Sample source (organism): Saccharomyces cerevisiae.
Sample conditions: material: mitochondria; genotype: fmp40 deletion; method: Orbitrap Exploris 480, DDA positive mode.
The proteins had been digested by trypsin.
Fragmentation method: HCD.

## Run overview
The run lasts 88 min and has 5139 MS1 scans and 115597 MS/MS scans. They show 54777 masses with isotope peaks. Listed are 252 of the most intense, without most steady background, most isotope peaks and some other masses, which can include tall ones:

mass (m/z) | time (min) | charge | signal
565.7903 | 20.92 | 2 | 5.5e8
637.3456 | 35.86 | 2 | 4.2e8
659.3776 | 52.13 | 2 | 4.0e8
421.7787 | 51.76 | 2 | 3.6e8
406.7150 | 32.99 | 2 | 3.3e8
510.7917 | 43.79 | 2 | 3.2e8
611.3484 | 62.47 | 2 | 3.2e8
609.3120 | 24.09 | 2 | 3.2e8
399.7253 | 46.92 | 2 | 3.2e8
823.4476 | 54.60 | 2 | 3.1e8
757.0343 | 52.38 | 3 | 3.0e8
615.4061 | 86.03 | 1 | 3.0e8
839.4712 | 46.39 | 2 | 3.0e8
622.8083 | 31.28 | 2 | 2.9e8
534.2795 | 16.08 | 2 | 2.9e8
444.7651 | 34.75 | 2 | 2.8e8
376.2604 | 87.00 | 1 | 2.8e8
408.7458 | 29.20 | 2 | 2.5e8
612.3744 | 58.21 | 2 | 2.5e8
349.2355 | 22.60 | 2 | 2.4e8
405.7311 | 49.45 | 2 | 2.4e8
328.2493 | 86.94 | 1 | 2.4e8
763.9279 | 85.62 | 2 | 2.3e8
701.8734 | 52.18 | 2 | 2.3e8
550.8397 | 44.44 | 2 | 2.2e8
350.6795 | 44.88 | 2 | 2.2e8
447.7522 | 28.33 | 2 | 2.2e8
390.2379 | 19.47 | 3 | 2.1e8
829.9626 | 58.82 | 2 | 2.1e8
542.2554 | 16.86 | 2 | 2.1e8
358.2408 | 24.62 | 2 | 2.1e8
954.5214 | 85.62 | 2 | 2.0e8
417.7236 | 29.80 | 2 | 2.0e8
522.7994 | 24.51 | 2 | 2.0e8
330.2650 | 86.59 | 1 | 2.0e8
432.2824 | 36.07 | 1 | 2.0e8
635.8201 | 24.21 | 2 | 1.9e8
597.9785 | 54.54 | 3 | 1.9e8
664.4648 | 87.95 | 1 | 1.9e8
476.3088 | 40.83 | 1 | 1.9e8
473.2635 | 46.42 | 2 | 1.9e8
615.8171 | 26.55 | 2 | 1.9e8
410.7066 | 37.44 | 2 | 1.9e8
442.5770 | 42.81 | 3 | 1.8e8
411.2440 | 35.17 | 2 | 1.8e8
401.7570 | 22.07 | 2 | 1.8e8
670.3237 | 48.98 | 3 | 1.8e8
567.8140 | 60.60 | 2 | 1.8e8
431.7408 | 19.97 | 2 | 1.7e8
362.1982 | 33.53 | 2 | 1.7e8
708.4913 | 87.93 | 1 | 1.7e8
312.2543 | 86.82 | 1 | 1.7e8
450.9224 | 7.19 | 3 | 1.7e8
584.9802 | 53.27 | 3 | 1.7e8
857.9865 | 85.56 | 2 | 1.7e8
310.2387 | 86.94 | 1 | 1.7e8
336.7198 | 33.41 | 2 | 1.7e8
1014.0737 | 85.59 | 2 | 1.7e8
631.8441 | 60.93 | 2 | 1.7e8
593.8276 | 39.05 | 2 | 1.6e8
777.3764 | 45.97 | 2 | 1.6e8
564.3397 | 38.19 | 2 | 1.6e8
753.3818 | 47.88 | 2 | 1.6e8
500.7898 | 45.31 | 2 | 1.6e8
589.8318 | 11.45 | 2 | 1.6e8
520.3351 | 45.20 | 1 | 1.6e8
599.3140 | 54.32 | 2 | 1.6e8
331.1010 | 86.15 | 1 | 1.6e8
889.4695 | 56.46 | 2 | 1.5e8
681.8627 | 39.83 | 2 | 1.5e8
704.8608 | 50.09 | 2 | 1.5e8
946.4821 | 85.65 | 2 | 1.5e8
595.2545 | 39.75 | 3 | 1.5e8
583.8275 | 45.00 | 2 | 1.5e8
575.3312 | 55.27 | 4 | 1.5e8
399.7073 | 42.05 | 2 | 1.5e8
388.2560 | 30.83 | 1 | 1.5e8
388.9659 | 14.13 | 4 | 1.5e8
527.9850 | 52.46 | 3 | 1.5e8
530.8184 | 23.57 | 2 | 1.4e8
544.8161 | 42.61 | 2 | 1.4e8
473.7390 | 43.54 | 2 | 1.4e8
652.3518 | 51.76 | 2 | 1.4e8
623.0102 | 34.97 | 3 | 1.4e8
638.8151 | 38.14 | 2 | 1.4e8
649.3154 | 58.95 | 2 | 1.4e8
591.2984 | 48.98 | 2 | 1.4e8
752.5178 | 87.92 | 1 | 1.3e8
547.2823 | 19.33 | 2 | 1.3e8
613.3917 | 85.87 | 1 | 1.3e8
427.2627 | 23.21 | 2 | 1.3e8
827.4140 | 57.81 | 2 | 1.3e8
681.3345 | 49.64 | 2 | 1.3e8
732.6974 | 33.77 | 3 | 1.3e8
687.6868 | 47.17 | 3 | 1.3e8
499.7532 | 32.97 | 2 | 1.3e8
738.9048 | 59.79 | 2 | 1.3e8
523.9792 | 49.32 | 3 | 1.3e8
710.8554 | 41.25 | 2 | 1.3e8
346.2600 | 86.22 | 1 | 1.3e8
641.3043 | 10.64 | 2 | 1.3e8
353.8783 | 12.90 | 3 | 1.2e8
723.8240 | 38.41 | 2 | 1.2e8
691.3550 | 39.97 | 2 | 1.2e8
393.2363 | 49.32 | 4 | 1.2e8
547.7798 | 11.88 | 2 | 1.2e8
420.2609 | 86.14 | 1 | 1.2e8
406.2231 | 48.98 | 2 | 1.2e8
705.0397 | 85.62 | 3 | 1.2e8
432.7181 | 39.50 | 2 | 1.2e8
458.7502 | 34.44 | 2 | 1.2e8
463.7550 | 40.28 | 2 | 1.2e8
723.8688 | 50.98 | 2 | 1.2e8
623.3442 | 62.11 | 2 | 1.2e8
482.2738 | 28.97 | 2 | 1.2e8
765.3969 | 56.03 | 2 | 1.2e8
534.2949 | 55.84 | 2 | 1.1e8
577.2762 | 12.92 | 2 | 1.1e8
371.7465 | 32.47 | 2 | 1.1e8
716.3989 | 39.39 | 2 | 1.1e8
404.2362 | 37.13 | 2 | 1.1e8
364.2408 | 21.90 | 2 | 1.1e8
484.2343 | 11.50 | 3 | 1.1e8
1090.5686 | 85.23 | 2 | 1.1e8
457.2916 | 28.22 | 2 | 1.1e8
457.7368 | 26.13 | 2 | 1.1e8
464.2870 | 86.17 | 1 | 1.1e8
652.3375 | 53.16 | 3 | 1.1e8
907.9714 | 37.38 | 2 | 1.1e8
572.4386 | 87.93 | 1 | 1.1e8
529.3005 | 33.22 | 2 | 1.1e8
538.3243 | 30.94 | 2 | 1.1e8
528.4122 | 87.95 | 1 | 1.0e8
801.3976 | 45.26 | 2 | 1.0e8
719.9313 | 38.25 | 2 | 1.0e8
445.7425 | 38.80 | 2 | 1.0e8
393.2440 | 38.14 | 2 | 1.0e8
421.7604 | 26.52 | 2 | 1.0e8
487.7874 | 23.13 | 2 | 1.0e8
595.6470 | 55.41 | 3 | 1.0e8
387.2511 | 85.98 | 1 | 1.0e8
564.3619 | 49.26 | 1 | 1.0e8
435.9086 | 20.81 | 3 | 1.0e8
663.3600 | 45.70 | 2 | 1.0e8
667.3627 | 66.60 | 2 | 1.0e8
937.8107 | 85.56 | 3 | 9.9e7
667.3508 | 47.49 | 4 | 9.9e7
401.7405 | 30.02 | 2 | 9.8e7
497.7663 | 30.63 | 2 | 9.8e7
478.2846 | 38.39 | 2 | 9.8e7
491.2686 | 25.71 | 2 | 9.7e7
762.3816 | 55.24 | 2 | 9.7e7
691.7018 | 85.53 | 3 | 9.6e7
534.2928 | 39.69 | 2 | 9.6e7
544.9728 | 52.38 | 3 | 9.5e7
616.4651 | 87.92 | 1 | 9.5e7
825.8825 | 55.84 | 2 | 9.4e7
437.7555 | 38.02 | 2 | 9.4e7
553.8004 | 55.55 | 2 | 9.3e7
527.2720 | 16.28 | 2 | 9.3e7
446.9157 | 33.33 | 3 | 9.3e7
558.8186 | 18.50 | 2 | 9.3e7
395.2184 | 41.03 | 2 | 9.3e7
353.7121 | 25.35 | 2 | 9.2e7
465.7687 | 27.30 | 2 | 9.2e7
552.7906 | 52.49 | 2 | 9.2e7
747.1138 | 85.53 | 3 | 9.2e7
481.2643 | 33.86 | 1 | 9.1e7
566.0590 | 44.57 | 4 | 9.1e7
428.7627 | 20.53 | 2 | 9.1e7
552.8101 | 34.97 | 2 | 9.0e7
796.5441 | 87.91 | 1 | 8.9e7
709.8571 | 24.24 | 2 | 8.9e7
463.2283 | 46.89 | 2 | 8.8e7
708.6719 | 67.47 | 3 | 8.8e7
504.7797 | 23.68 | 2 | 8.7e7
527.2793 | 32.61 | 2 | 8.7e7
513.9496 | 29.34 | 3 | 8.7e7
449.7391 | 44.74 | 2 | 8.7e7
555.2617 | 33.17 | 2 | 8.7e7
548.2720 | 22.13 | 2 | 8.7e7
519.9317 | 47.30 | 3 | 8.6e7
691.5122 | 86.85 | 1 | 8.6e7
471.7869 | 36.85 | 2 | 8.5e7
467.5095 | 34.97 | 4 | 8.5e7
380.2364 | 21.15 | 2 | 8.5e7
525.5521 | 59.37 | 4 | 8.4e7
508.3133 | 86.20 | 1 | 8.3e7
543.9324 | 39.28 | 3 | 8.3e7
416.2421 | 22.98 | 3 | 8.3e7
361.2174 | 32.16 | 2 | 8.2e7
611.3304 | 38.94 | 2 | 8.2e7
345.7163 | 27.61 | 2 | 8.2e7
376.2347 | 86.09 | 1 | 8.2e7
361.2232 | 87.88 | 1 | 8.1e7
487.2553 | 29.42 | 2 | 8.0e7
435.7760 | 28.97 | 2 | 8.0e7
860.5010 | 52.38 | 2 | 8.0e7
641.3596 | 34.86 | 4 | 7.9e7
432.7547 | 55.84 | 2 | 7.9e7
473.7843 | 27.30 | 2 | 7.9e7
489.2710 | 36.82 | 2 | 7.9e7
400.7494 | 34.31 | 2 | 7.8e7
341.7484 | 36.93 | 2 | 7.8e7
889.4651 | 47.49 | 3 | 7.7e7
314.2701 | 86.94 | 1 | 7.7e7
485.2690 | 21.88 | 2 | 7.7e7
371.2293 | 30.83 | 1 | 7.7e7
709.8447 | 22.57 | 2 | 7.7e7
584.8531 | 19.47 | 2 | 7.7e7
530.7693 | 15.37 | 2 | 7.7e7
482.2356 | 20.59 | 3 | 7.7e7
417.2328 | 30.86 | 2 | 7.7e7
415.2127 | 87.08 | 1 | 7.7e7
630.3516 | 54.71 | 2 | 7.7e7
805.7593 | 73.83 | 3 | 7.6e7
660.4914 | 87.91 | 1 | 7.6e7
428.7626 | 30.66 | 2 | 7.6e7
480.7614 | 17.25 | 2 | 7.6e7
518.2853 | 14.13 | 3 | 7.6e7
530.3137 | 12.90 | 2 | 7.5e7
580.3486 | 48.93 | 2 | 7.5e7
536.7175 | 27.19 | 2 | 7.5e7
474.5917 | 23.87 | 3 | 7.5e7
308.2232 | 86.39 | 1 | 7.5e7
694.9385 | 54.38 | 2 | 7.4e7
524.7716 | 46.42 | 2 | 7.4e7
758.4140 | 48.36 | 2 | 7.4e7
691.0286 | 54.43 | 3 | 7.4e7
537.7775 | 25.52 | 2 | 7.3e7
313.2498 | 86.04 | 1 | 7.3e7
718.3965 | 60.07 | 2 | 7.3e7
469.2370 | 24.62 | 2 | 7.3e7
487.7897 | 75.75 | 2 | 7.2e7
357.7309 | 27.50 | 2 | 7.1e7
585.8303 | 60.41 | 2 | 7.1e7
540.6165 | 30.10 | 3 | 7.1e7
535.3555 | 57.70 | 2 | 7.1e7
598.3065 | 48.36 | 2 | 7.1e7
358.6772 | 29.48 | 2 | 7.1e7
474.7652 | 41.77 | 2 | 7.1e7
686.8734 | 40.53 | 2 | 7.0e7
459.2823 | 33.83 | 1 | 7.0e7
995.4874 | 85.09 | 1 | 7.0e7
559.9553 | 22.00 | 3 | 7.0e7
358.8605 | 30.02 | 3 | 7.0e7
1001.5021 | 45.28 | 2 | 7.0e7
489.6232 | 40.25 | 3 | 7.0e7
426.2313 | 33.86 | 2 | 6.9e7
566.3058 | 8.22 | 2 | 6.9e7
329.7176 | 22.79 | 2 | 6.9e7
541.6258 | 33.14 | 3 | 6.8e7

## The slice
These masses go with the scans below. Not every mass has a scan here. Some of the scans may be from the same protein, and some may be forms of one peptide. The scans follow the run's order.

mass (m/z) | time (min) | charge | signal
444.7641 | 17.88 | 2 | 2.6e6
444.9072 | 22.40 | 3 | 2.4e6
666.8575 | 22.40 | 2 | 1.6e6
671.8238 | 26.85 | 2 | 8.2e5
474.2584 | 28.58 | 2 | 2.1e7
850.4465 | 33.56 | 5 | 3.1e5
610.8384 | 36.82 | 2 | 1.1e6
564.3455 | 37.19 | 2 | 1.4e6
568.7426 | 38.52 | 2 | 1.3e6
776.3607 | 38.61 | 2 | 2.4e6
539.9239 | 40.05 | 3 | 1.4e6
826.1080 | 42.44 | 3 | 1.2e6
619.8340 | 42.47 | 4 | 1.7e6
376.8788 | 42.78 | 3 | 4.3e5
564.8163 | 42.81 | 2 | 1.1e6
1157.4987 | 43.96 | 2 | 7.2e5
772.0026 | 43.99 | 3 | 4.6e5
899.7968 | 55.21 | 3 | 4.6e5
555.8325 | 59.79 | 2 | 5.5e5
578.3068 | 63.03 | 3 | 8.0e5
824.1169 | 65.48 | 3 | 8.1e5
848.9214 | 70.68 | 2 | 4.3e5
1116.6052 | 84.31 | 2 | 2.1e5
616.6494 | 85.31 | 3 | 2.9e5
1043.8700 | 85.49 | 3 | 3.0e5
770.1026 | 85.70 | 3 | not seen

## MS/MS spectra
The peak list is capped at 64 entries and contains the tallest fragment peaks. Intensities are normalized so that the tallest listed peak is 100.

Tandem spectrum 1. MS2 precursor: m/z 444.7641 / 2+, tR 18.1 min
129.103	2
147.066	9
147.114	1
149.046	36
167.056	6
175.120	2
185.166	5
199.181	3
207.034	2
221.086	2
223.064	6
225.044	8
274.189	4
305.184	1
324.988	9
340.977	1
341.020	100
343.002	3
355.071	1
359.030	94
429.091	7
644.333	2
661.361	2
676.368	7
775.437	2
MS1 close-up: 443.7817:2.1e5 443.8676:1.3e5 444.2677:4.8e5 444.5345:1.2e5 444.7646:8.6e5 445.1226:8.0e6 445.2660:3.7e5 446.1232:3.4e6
Interpreted peaks:
- 175.120: y1
- 185.166: a2
- 274.189: y2
- 676.368: y6
- 775.437: y7
Candidate peptides: {"IVSTVDVR": "90%"}

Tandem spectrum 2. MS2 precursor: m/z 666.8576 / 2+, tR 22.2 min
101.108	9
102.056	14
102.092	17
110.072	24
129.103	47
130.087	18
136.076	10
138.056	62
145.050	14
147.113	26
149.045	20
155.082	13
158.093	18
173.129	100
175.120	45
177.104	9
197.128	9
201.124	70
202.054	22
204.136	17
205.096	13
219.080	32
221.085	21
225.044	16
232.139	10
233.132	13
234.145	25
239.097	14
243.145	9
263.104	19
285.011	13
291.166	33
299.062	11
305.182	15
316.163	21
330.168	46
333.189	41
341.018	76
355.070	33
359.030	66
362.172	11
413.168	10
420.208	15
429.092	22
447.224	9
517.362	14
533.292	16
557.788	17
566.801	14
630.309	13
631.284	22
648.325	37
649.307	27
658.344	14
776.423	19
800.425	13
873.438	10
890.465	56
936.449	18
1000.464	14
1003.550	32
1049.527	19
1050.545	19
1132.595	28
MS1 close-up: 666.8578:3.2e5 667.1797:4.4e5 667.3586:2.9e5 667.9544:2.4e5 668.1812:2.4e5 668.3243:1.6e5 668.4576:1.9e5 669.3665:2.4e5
Interpreted peaks:
- 101.108: immonium K
- 102.056: immonium E
- 129.103: y1-H2O
- 130.087: y1-NH3
- 147.113: y1
- 173.129: a2
- 201.124: b2
- 204.136: y2
- 291.166: y3
- 330.168: b3
- 420.208: y4
- 533.292: y5
- 557.788: y10-H2O^2
- 566.801: y10^2
- 630.309: y6-H2O
- 648.325: y6
- 658.344: precursor-NH3^2
- 776.423: y7
- 800.425: b7
- 873.438: y8-NH3
- 890.465: y8
- 1003.550: y9
- 1132.595: y10
Candidate peptides: {"SLEINKDIESGK": "99%"}

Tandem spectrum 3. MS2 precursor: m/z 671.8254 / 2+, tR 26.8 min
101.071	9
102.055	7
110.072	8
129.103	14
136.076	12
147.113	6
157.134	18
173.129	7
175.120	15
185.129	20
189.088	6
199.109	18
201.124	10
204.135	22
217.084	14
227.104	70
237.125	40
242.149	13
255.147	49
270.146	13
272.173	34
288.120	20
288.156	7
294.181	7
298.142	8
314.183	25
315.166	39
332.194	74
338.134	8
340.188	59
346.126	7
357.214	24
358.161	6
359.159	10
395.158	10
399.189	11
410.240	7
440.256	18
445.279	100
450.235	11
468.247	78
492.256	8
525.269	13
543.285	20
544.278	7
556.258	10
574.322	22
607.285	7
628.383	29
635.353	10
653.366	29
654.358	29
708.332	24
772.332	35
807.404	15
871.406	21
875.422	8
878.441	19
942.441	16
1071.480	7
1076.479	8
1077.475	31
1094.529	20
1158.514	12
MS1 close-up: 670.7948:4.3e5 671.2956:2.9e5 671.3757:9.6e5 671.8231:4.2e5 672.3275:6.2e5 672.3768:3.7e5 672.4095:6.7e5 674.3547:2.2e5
Interpreted peaks:
- 102.055: immonium E
- 157.134: a2
- 175.120: y1
- 185.129: b2
- 492.256: y4-CH4SO
- 556.258: y4
- 607.285: y5-CH4SO
- 708.332: y6-CH4SO
- 772.332: y6
- 807.404: y7-CH4SO
- 871.406: y7
- 878.441: y8-CH4SO
- 942.441: y8
- 1071.480: y9
- 1158.514: y10
Candidate peptides: {"IASEAVTDSM[Oxidation]FR": "90%"}

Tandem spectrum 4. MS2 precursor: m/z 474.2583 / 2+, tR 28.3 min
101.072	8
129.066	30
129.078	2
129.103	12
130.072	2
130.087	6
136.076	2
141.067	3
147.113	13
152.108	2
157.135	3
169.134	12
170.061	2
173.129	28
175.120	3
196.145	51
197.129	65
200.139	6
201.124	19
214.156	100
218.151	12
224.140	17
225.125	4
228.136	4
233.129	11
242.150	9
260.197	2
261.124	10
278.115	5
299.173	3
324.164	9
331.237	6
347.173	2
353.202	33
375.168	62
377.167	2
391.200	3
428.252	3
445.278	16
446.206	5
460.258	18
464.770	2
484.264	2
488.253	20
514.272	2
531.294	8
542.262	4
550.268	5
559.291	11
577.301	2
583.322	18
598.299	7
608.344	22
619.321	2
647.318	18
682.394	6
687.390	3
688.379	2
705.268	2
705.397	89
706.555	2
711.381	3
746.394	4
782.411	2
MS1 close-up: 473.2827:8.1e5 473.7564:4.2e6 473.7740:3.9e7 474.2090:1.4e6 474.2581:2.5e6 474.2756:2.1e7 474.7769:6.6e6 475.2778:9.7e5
Interpreted peaks: no assignments
Candidate peptides: none found

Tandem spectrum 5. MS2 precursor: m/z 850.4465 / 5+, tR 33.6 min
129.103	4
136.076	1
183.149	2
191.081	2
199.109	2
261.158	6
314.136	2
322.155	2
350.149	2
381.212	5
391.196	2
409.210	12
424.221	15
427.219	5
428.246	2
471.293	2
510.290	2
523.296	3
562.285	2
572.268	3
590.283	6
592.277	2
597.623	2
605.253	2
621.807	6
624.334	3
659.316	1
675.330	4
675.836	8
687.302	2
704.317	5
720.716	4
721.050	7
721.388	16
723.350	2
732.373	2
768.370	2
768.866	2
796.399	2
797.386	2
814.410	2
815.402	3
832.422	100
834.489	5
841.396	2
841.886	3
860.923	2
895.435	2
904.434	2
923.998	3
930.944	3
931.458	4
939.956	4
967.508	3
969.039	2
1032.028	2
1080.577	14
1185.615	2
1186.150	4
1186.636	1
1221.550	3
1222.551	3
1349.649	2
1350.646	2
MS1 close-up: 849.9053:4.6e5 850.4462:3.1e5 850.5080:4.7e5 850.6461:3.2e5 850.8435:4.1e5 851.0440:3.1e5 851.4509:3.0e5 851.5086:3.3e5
Interpreted peaks:
- 129.103: y1-H2O
- 471.293: y4
- 659.316: b18^3
- 720.716: y20^3
- 721.050: y20^3 M+1
- 721.388: y20^3 M+2
- 732.373: b13^2
- 796.399: b14^2
- 860.923: b15^2
- 895.435: b25^3
- 904.434: b16^2
- 923.998: y17^2
- 930.944: b17-H2O^2
- 931.458: b17-NH3^2
- 939.956: b17^2
- 967.508: y18^2
- 1032.028: y19^2
- 1080.577: y20^2
- 1185.615: y22^2
Candidate peptides: {"LHDIRPPASNFNTQESAPIPESPANSPTRPQMAPKPNLK": "90%"}

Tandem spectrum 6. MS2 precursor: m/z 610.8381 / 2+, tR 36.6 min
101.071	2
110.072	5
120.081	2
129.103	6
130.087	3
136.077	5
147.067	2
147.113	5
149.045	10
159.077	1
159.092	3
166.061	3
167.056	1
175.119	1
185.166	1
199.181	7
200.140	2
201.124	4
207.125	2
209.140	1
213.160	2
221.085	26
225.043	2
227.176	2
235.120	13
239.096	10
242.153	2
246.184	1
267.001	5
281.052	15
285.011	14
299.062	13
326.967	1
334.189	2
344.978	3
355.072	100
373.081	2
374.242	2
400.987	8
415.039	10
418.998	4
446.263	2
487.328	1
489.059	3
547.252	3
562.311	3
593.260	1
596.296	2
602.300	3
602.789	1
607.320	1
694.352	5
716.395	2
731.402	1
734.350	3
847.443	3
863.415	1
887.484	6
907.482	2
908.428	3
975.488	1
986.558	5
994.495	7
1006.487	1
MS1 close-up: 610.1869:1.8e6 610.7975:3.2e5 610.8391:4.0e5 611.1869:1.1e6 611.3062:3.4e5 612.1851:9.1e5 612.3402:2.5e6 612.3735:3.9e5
Interpreted peaks:
- 101.071: immonium Q
- 110.072: immonium H
- 129.103: y1-H2O
- 130.087: y1-NH3
- 147.113: y1
- 207.125: a2
- 235.120: b2
- 246.184: y2
- 334.189: b3
- 374.242: y3
- 487.328: y4
- 562.311: y10^2
- 734.350: b7
- 847.443: b8
- 887.484: y8
- 975.488: b9
- 986.558: y9
Candidate peptides: {"PHVGDEVIQVK": "90%"}

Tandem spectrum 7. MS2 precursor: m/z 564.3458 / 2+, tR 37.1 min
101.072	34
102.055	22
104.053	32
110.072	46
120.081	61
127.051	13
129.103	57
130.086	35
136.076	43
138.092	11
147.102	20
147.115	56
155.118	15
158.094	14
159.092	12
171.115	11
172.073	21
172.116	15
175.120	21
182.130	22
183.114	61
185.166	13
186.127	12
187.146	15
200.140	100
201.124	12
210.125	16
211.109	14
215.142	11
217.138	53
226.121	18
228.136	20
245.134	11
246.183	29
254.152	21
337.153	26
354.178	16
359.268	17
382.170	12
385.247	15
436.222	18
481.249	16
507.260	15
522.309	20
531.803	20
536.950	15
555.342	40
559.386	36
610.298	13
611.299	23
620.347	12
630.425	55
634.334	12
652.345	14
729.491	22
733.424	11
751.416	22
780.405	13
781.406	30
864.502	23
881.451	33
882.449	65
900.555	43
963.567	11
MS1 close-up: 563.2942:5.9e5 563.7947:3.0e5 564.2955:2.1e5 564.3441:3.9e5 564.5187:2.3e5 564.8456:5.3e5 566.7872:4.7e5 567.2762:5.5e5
Interpreted peaks:
- 101.072: a1
- 129.103: y1-H2O
- 130.086: y1-NH3
- 147.115: y1
- 200.140: a2
- 210.125: b2-H2O
- 211.109: b2-NH3
- 228.136: b2
- 246.183: y2
- 359.268: y3
- 382.170: b4-NH3
- 385.247: internal ATVL
- 481.249: b5-NH3
- 555.342: precursor-H2O^2
- 559.386: y5
- 630.425: y6
- 652.345: b7-H2O
- 729.491: y7
- 751.416: b8-H2O
- 864.502: b9-H2O
- 900.555: y9
- 963.567: b10-H2O
Candidate peptides: {"QVGNVATVLVK": "99%"}

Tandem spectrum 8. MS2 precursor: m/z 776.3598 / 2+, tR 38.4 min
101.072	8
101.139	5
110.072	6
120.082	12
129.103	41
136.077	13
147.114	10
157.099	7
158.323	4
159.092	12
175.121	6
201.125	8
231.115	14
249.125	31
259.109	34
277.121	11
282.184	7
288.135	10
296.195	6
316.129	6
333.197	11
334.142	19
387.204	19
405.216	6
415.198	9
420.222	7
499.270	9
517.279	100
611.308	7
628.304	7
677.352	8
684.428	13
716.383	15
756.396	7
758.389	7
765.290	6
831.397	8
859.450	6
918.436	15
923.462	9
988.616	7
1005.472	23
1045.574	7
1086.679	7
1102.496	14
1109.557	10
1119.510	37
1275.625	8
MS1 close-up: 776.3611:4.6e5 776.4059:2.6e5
Interpreted peaks:
- 101.072: immonium Q
- 120.082: immonium F
- 129.103: y1-H2O
- 147.114: y1
- 157.099: internal GV
- 159.092: immonium W
- 249.125: a2
- 259.109: b2-H2O
- 277.121: b2
- 316.129: b3-H2O
- 333.197: y2
- 334.142: b3
- 415.198: b4-H2O
- 420.222: y3
- 499.270: y4-H2O
- 517.279: y4
- 628.304: y5-NH3
- 716.383: y6
- 831.397: y7
- 918.436: y8
- 1005.472: y9
- 1102.496: y10-NH3
- 1119.510: y10
- 1275.625: y12
Candidate peptides: {"EFGVNSSDAQPSWK": "99%"}

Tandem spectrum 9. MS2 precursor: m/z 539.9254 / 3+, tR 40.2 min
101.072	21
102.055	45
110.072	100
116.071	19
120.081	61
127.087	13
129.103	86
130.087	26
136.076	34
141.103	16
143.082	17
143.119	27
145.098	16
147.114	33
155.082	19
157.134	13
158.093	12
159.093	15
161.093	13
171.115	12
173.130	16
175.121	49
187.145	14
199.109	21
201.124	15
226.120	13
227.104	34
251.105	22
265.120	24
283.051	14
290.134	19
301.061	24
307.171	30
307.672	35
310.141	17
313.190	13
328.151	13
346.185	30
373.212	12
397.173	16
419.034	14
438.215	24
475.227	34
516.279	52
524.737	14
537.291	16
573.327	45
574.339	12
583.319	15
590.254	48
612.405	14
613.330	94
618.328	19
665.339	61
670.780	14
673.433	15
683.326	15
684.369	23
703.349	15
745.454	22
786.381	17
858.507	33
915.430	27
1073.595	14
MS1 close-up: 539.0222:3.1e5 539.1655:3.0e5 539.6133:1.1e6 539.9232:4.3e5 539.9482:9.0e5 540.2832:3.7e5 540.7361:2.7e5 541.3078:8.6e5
Interpreted peaks:
- 102.055: immonium E
- 110.072: immonium H
- 136.076: immonium Y
- 158.093: y1-NH3
- 175.121: y1
- 251.105: a2
- 265.120: b4^2
- 328.151: b6-H2O^2
- 346.185: y3
- 475.227: y4
- 590.254: y5
- 703.349: y6
- 786.381: b7
- 915.430: b8
Candidate peptides: {"DYIHSGLELDEGNR": "99%"}

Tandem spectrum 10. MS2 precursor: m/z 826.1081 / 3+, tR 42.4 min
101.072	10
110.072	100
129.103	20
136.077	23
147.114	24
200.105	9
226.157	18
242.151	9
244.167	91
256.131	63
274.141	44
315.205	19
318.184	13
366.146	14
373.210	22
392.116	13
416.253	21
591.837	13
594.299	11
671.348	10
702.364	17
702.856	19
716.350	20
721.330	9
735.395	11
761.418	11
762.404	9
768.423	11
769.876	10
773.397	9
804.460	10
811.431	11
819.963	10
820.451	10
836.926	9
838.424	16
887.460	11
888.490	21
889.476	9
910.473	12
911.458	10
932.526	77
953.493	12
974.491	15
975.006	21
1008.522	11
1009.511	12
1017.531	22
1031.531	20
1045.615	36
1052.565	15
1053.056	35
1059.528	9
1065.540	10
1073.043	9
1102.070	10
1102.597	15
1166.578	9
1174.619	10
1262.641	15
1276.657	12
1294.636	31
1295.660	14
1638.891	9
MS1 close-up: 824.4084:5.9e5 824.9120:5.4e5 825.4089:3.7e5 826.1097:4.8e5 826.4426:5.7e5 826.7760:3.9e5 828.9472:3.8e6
Interpreted peaks:
- 101.072: immonium Q
- 110.072: immonium H
- 129.103: y1-H2O
- 147.114: y1
- 200.105: internal AQ
- 226.157: y2-H2O
- 242.151: internal QI
- 244.167: y2
- 256.131: b3-H2O
- 274.141: b3
- 315.205: y3
- 373.210: b4
- 416.253: y4
- 591.837: y11^2
- 716.350: b14^2
- 804.460: y7
- 811.431: y16-NH3^2
- 819.963: y16^2
- 836.926: b17^2
- 838.424: b8
- 888.490: y17^2
- 910.473: b18^2
- 932.526: y9
- 974.491: b19^2
- 1008.522: y19-NH3^2
- 1045.615: y10
- 1052.565: y20^2
- 1065.540: b11
- 1073.043: b21-NH3^2
- 1102.070: y21^2
- 1166.578: b12
- 1276.657: b13-H2O
- 1294.636: b13
- 1638.891: y16
Candidate peptides: {"SSVVAQEHGGITQHIGAFQITAPK": "99%"}

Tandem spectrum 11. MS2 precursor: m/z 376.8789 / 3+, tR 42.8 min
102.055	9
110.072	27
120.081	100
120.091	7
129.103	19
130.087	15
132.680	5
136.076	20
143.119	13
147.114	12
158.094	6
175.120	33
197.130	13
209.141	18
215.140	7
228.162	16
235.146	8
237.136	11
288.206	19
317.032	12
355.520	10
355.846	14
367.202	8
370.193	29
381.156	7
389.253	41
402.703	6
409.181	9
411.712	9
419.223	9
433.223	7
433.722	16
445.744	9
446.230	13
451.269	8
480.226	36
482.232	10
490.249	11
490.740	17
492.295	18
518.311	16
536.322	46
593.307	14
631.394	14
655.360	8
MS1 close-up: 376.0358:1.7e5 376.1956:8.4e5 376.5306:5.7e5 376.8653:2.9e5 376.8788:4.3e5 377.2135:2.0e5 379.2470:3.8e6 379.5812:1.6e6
Interpreted peaks:
- 110.072: immonium H
- 120.081: immonium F
- 158.094: y1-NH3
- 175.120: y1
- 197.130: internal TL-H2O
- 209.141: a2
- 215.140: internal TL
- 237.136: b2
- 288.206: y2
- 389.253: y3
- 409.181: b4
- 480.226: b5
- 518.311: y4-H2O
- 536.322: y4
- 593.307: b6
- 631.394: y5-H2O
Candidate peptides: {"HVN[Deamidated]GALFTLR": "95%"}

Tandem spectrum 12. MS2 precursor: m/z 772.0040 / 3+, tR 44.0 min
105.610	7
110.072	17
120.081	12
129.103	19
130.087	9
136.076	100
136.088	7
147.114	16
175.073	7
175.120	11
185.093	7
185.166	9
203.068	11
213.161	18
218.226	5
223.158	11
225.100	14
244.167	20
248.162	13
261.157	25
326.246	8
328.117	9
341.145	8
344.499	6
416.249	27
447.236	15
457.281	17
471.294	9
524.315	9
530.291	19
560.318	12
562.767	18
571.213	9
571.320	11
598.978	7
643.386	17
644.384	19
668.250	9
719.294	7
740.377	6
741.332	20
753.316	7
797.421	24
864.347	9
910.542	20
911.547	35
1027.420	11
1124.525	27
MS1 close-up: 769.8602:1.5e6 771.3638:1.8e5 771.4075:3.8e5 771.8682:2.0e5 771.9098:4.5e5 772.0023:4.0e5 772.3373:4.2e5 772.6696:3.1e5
Interpreted peaks:
- 120.081: immonium F
- 129.103: y1-H2O
- 130.087: y1-NH3
- 136.076: immonium Y
- 147.114: y1
- 175.073: a2
- 185.093: internal PS
- 203.068: b2
- 261.157: y2
- 328.117: internal DDP
- 341.145: internal PEN
- 457.281: y4
- 562.767: y10^2
- 571.213: b6-H2O
- 571.320: y5
- 797.421: y7
- 864.347: b8
- 1027.420: b9
- 1124.525: y10
Candidate peptides: {"SDDPSSFQYYPDDPENPVNK": "90%"}

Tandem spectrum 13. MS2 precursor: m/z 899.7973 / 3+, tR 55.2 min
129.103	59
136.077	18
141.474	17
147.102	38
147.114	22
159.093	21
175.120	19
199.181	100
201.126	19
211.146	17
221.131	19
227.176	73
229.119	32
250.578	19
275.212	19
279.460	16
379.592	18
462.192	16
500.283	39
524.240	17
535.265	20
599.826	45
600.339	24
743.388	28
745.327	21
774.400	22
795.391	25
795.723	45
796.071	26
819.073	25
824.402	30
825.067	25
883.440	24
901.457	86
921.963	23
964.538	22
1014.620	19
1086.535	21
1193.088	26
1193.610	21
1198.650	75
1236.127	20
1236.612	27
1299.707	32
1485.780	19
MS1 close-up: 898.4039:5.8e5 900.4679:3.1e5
Interpreted peaks:
- 129.103: y1-H2O
- 147.114: y1
- 159.093: immonium W
- 199.181: a2
- 227.176: b2
- 275.212: y2
- 599.826: y11^2
- 743.388: y13^2
- 824.402: y22^3
- 921.963: y16^2
- 964.538: y9
- 1086.535: y19^2
- 1198.650: y11
- 1236.127: y22^2
- 1299.707: y12
- 1485.780: y13
Candidate peptides: {"LLSPDDTLDLEWTPHSEVSSSLKK": "90%"}

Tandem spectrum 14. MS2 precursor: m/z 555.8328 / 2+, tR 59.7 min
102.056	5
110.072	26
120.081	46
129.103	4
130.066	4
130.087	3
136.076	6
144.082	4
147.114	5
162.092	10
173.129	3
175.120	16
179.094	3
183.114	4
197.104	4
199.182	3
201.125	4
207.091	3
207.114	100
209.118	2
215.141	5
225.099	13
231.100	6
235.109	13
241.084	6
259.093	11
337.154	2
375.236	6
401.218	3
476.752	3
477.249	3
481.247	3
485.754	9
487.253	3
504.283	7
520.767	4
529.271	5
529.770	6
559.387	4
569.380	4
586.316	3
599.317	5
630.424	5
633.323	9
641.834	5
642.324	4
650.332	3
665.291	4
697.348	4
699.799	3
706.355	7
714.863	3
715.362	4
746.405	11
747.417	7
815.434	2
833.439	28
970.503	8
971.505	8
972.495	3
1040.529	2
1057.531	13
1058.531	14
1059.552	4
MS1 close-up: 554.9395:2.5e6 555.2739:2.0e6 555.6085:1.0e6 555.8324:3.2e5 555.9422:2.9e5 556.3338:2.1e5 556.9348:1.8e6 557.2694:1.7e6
Relative to scan 7, the neutral mass is about 17.03 Da lighter. Shared peaks include that scan's y1, y5 and y6.
Interpreted peaks:
- 129.103: y1-H2O
- 130.087: y1-NH3
- 147.114: y1
- 183.114: a2
- 481.247: b5
- 559.387: y5
- 630.424: y6
Candidate peptides: {"[Gln->pyro-Glu]-QVGNVATVLVK": "90%"}
Apparently also in the isolation window: SFEEISHSLEESLR/3 at m/z 554.94, with y1 175.120, b2 235.109, y3 375.236, y5 633.323, y6 746.405, y7 833.439, y9 1057.531

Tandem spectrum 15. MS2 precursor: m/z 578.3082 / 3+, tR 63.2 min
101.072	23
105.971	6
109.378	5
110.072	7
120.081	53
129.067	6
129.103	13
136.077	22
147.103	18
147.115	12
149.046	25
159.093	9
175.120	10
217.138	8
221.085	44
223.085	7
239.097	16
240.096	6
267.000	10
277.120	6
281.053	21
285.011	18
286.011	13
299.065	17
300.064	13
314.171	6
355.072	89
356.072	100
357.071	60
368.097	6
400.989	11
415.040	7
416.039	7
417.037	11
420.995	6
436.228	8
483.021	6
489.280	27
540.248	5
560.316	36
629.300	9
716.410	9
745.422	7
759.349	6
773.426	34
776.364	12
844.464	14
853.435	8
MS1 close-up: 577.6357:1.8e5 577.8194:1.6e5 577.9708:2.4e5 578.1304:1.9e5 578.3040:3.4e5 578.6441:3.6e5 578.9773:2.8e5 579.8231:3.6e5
Interpreted peaks:
- 101.072: a1
- 120.081: immonium F
- 175.120: y1
- 489.280: y5
- 540.248: b5-H2O
- 560.316: y6
- 629.300: b6
- 716.410: y8
- 745.422: y16^2
- 759.349: b7-NH3
- 773.426: y9
- 776.364: b7
- 844.464: y10
Candidate peptides: {"QDSNIAFLAGGVAGAVSR": "99%"}

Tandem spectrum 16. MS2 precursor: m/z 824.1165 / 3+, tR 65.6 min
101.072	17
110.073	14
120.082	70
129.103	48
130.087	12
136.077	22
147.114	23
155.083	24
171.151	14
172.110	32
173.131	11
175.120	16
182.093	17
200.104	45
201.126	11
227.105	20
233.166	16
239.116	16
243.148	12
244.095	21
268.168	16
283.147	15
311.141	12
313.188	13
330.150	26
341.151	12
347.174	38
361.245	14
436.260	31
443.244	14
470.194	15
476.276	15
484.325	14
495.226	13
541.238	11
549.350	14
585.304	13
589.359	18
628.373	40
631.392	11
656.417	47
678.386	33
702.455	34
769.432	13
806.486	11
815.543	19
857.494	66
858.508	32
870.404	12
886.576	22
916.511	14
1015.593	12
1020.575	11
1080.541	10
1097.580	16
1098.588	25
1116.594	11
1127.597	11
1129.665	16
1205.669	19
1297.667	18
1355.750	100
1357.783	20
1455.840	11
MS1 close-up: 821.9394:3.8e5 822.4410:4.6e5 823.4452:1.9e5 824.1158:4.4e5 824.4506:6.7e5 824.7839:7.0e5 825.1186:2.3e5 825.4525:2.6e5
Interpreted peaks:
- 101.072: a1
- 120.082: immonium F
- 129.103: y1-H2O
- 130.087: y1-NH3
- 147.114: y1
- 172.110: a2
- 182.093: b2-H2O
- 200.104: b2
- 330.150: b3-NH3
- 341.151: internal PEN
- 347.174: b3
- 361.245: y3
- 470.194: internal PENE
- 476.276: y4
- 589.359: y5
- 678.386: y12^2
- 702.455: y6
- 815.543: y7
- 870.404: b8-H2O
- 886.576: y8
- 1097.580: b10-H2O
- 1127.597: y20-NH3^2
- 1129.665: y10
- 1355.750: y12
Candidate peptides: {"QAFLADQNKVPENEAILLDTLK": "90%"}

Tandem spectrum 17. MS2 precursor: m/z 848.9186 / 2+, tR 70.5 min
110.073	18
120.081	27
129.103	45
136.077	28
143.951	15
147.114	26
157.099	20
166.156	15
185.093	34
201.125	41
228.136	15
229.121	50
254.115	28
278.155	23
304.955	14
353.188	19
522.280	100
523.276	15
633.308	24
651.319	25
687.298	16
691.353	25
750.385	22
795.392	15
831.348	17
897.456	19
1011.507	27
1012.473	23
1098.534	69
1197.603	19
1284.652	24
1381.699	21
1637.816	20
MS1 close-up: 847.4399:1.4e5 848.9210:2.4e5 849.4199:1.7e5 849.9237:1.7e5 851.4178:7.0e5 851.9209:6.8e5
Interpreted peaks:
- 120.081: immonium F
- 129.103: y1-H2O
- 147.114: y1
- 157.099: internal SP-CO
- 185.093: internal SP
- 201.125: a2
- 229.121: b2
- 278.155: y2
- 522.280: y4
- 633.308: y5-H2O
- 651.319: y5
- 691.353: y12^2
- 750.385: y6
- 897.456: y7
- 1011.507: y8
- 1098.534: y9
- 1197.603: y10
- 1284.652: y11
- 1381.699: y12
Candidate peptides: {"VESPSVSNFVEPFMK": "99%"}

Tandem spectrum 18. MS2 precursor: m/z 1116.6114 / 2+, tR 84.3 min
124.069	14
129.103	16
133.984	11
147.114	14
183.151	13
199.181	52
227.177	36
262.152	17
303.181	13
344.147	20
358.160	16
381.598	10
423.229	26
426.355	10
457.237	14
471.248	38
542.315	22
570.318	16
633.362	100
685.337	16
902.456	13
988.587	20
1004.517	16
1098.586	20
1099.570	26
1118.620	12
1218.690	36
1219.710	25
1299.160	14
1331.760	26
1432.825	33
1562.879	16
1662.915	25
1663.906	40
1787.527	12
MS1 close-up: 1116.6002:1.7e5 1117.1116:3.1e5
Interpreted peaks:
- 129.103: y1-H2O
- 147.114: y1
- 199.181: a2
- 227.177: b2
- 344.147: internal EDV
- 358.160: internal IED
- 423.229: y3
- 471.248: b4
- 570.318: b5
- 633.362: y5
- 988.587: y8
- 1218.690: y10
- 1331.760: y11
- 1432.825: y12
- 1662.915: y14
- 1663.906: y14 M+1
Candidate peptides: {"LIEDVTETLTENLKPIFEK": "99%"}

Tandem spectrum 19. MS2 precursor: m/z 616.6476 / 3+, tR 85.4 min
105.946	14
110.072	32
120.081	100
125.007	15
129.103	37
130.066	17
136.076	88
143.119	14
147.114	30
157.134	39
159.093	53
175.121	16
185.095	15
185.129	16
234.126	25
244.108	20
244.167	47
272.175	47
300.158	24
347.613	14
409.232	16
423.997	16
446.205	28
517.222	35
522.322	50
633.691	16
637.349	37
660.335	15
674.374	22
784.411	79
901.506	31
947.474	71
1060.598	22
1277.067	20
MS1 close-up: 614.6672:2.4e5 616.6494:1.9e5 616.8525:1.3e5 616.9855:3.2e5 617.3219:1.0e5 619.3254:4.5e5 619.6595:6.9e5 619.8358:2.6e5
Interpreted peaks:
- 110.072: immonium H
- 120.081: immonium F
- 136.076: immonium Y
- 159.093: immonium W
- 175.121: y1
- 185.095: b2
- 244.108: internal GW
- 272.175: y2
- 409.232: y3
- 446.205: b4
- 522.322: y4
- 637.349: y5
- 784.411: y6
- 947.474: y7
Candidate peptides: {"SPNFVGWIYFDLHPR": "99%"}

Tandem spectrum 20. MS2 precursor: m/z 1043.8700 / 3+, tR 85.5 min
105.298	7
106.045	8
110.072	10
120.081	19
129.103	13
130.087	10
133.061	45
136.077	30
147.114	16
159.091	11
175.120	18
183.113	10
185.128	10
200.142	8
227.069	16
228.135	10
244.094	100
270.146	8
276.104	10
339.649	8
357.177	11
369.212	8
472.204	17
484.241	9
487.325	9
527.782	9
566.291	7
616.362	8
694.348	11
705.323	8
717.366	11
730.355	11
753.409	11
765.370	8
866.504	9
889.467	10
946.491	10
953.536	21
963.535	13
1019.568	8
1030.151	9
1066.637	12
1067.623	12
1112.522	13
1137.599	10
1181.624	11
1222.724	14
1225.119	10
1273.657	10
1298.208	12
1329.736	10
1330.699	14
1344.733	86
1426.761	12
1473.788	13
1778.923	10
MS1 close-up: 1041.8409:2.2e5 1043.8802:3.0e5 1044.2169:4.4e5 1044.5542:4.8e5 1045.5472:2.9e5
Interpreted peaks:
- 110.072: immonium H
- 129.103: y1-H2O
- 130.087: y1-NH3
- 136.077: immonium Y
- 147.114: y1
- 227.069: b2-NH3
- 244.094: b2
- 357.177: b3
- 369.212: internal PSIA
- 472.204: b4
- 487.325: y5
- 616.362: y6
- 866.504: y8
- 889.467: y17^2
- 953.536: y9
- 1066.637: y10
- 1222.724: y12
- 1329.736: y26^2
- 1426.761: y14
Candidate peptides: {"DQLDPSIAQSIALSTYGM[Oxidation]GVLSLHEGVLAK": "90%"}

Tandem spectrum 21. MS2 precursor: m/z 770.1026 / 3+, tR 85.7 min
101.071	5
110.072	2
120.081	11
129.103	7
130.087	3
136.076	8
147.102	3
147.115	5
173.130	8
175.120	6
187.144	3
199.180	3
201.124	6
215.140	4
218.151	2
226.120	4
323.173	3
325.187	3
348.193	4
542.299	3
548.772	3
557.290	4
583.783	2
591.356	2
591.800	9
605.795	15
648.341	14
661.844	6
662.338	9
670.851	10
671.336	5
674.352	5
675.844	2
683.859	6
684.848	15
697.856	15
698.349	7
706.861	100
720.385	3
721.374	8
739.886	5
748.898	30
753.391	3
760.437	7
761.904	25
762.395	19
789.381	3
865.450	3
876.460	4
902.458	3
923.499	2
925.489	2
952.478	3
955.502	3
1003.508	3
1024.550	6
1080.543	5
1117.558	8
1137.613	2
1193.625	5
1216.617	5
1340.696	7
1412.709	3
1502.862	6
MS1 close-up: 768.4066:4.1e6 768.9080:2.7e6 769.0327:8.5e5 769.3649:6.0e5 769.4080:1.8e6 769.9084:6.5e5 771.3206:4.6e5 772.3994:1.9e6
Interpreted peaks:
- 101.071: immonium Q
- 120.081: immonium F
- 136.076: immonium Y
- 175.120: y1
- 187.144: a2
- 215.140: b2
- 683.859: y11^2
- 760.437: y6
- 923.499: y7
- 1024.550: y8
- 1137.613: y9
Candidate peptides: {"LTIGAISGGVAQTITYPFDLLR via the M+2 peak": "75%"}

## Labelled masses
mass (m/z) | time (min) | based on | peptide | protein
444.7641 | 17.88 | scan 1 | IVSTVDVR | IFM1
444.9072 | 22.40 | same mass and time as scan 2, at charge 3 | SLEINKDIESGK | MGR3
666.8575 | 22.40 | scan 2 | SLEINKDIESGK | MGR3
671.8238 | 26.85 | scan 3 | IASEAVTDSM[Oxidation]FR | TAZ1
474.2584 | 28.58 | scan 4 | unknown | -
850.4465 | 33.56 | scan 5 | LHDIRPPASNFNTQESAPIPESPANSPTRPQMAPKPNLK | MGR3
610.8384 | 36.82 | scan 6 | PHVGDEVIQVK | IFM1
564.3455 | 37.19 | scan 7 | QVGNVATVLVK | IFM1
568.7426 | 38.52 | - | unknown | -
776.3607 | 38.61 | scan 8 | EFGVNSSDAQPSWK | YPR011C
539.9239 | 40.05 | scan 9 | DYIHSGLELDEGNR | PRD1
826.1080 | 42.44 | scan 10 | SSVVAQEHGGITQHIGAFQITAPK | IFM1
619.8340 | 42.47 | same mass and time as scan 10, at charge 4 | SSVVAQEHGGITQHIGAFQITAPK | IFM1
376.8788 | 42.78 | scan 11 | HVN[Deamidated]GALFTLR | PRD1
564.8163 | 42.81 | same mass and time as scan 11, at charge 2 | HVN[Deamidated]GALFTLR | PRD1
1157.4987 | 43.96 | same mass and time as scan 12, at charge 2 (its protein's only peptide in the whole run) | SDDPSSFQYYPDDPENPVNK | COX23 (rests on one peptide)
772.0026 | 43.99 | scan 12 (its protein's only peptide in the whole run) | SDDPSSFQYYPDDPENPVNK | COX23 (rests on one peptide)
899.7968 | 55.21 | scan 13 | LLSPDDTLDLEWTPHSEVSSSLKK | TAZ1
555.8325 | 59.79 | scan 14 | [Gln->pyro-Glu]-QVGNVATVLVK | IFM1
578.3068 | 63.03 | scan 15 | QDSNIAFLAGGVAGAVSR | YPR011C
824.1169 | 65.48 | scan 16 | QAFLADQNKVPENEAILLDTLK | PRD1
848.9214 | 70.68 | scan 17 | VESPSVSNFVEPFMK | PRD1
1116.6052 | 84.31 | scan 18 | LIEDVTETLTENLKPIFEK | IFM1
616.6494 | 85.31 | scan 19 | SPNFVGWIYFDLHPR | PRD1
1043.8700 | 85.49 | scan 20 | DQLDPSIAQSIALSTYGM[Oxidation]GVLSLHEGVLAK | MGR3
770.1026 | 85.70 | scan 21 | LTIGAISGGVAQTITYPFDLLR via the M+2 peak (uncertain) | YPR011C, if the peptide is right

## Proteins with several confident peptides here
- Scans 1, 6, 7, 10, 14 and 18: 5 peptides of Translation initiation factor IF-2, mitochondrial (IFM1, P25038). These scans cover residues 168-191, 341-351, 399-409, 555-573 and 575-582 of its 676 residues.
- Scans 2, 5 and 20: 3 peptides of Mitochondrial inner membrane i-AAA protease supercomplex subunit MGR3 (MGR3, Q04472). These scans cover residues 35-73, 213-224 and 429-458 of its 501 residues.
- Scans 3 and 13: 2 peptides of Tafazzin (TAZ1, Q06510). These scans cover residues 147-170 and 234-245 of its 381 residues.
- Scans 8 and 15: 2 peptides of Uncharacterized mitochondrial carrier YPR011C (YPR011C, Q12251). These scans cover residues 20-37 and 218-231 of its 326 residues. Scan 21 may belong here too.
- Scans 9, 11, 16, 17 and 19: 5 peptides of Saccharolysin (PRD1, P25375). These scans cover residues 71-85, 165-178, 262-283, 432-446 and 573-582 of its 712 residues.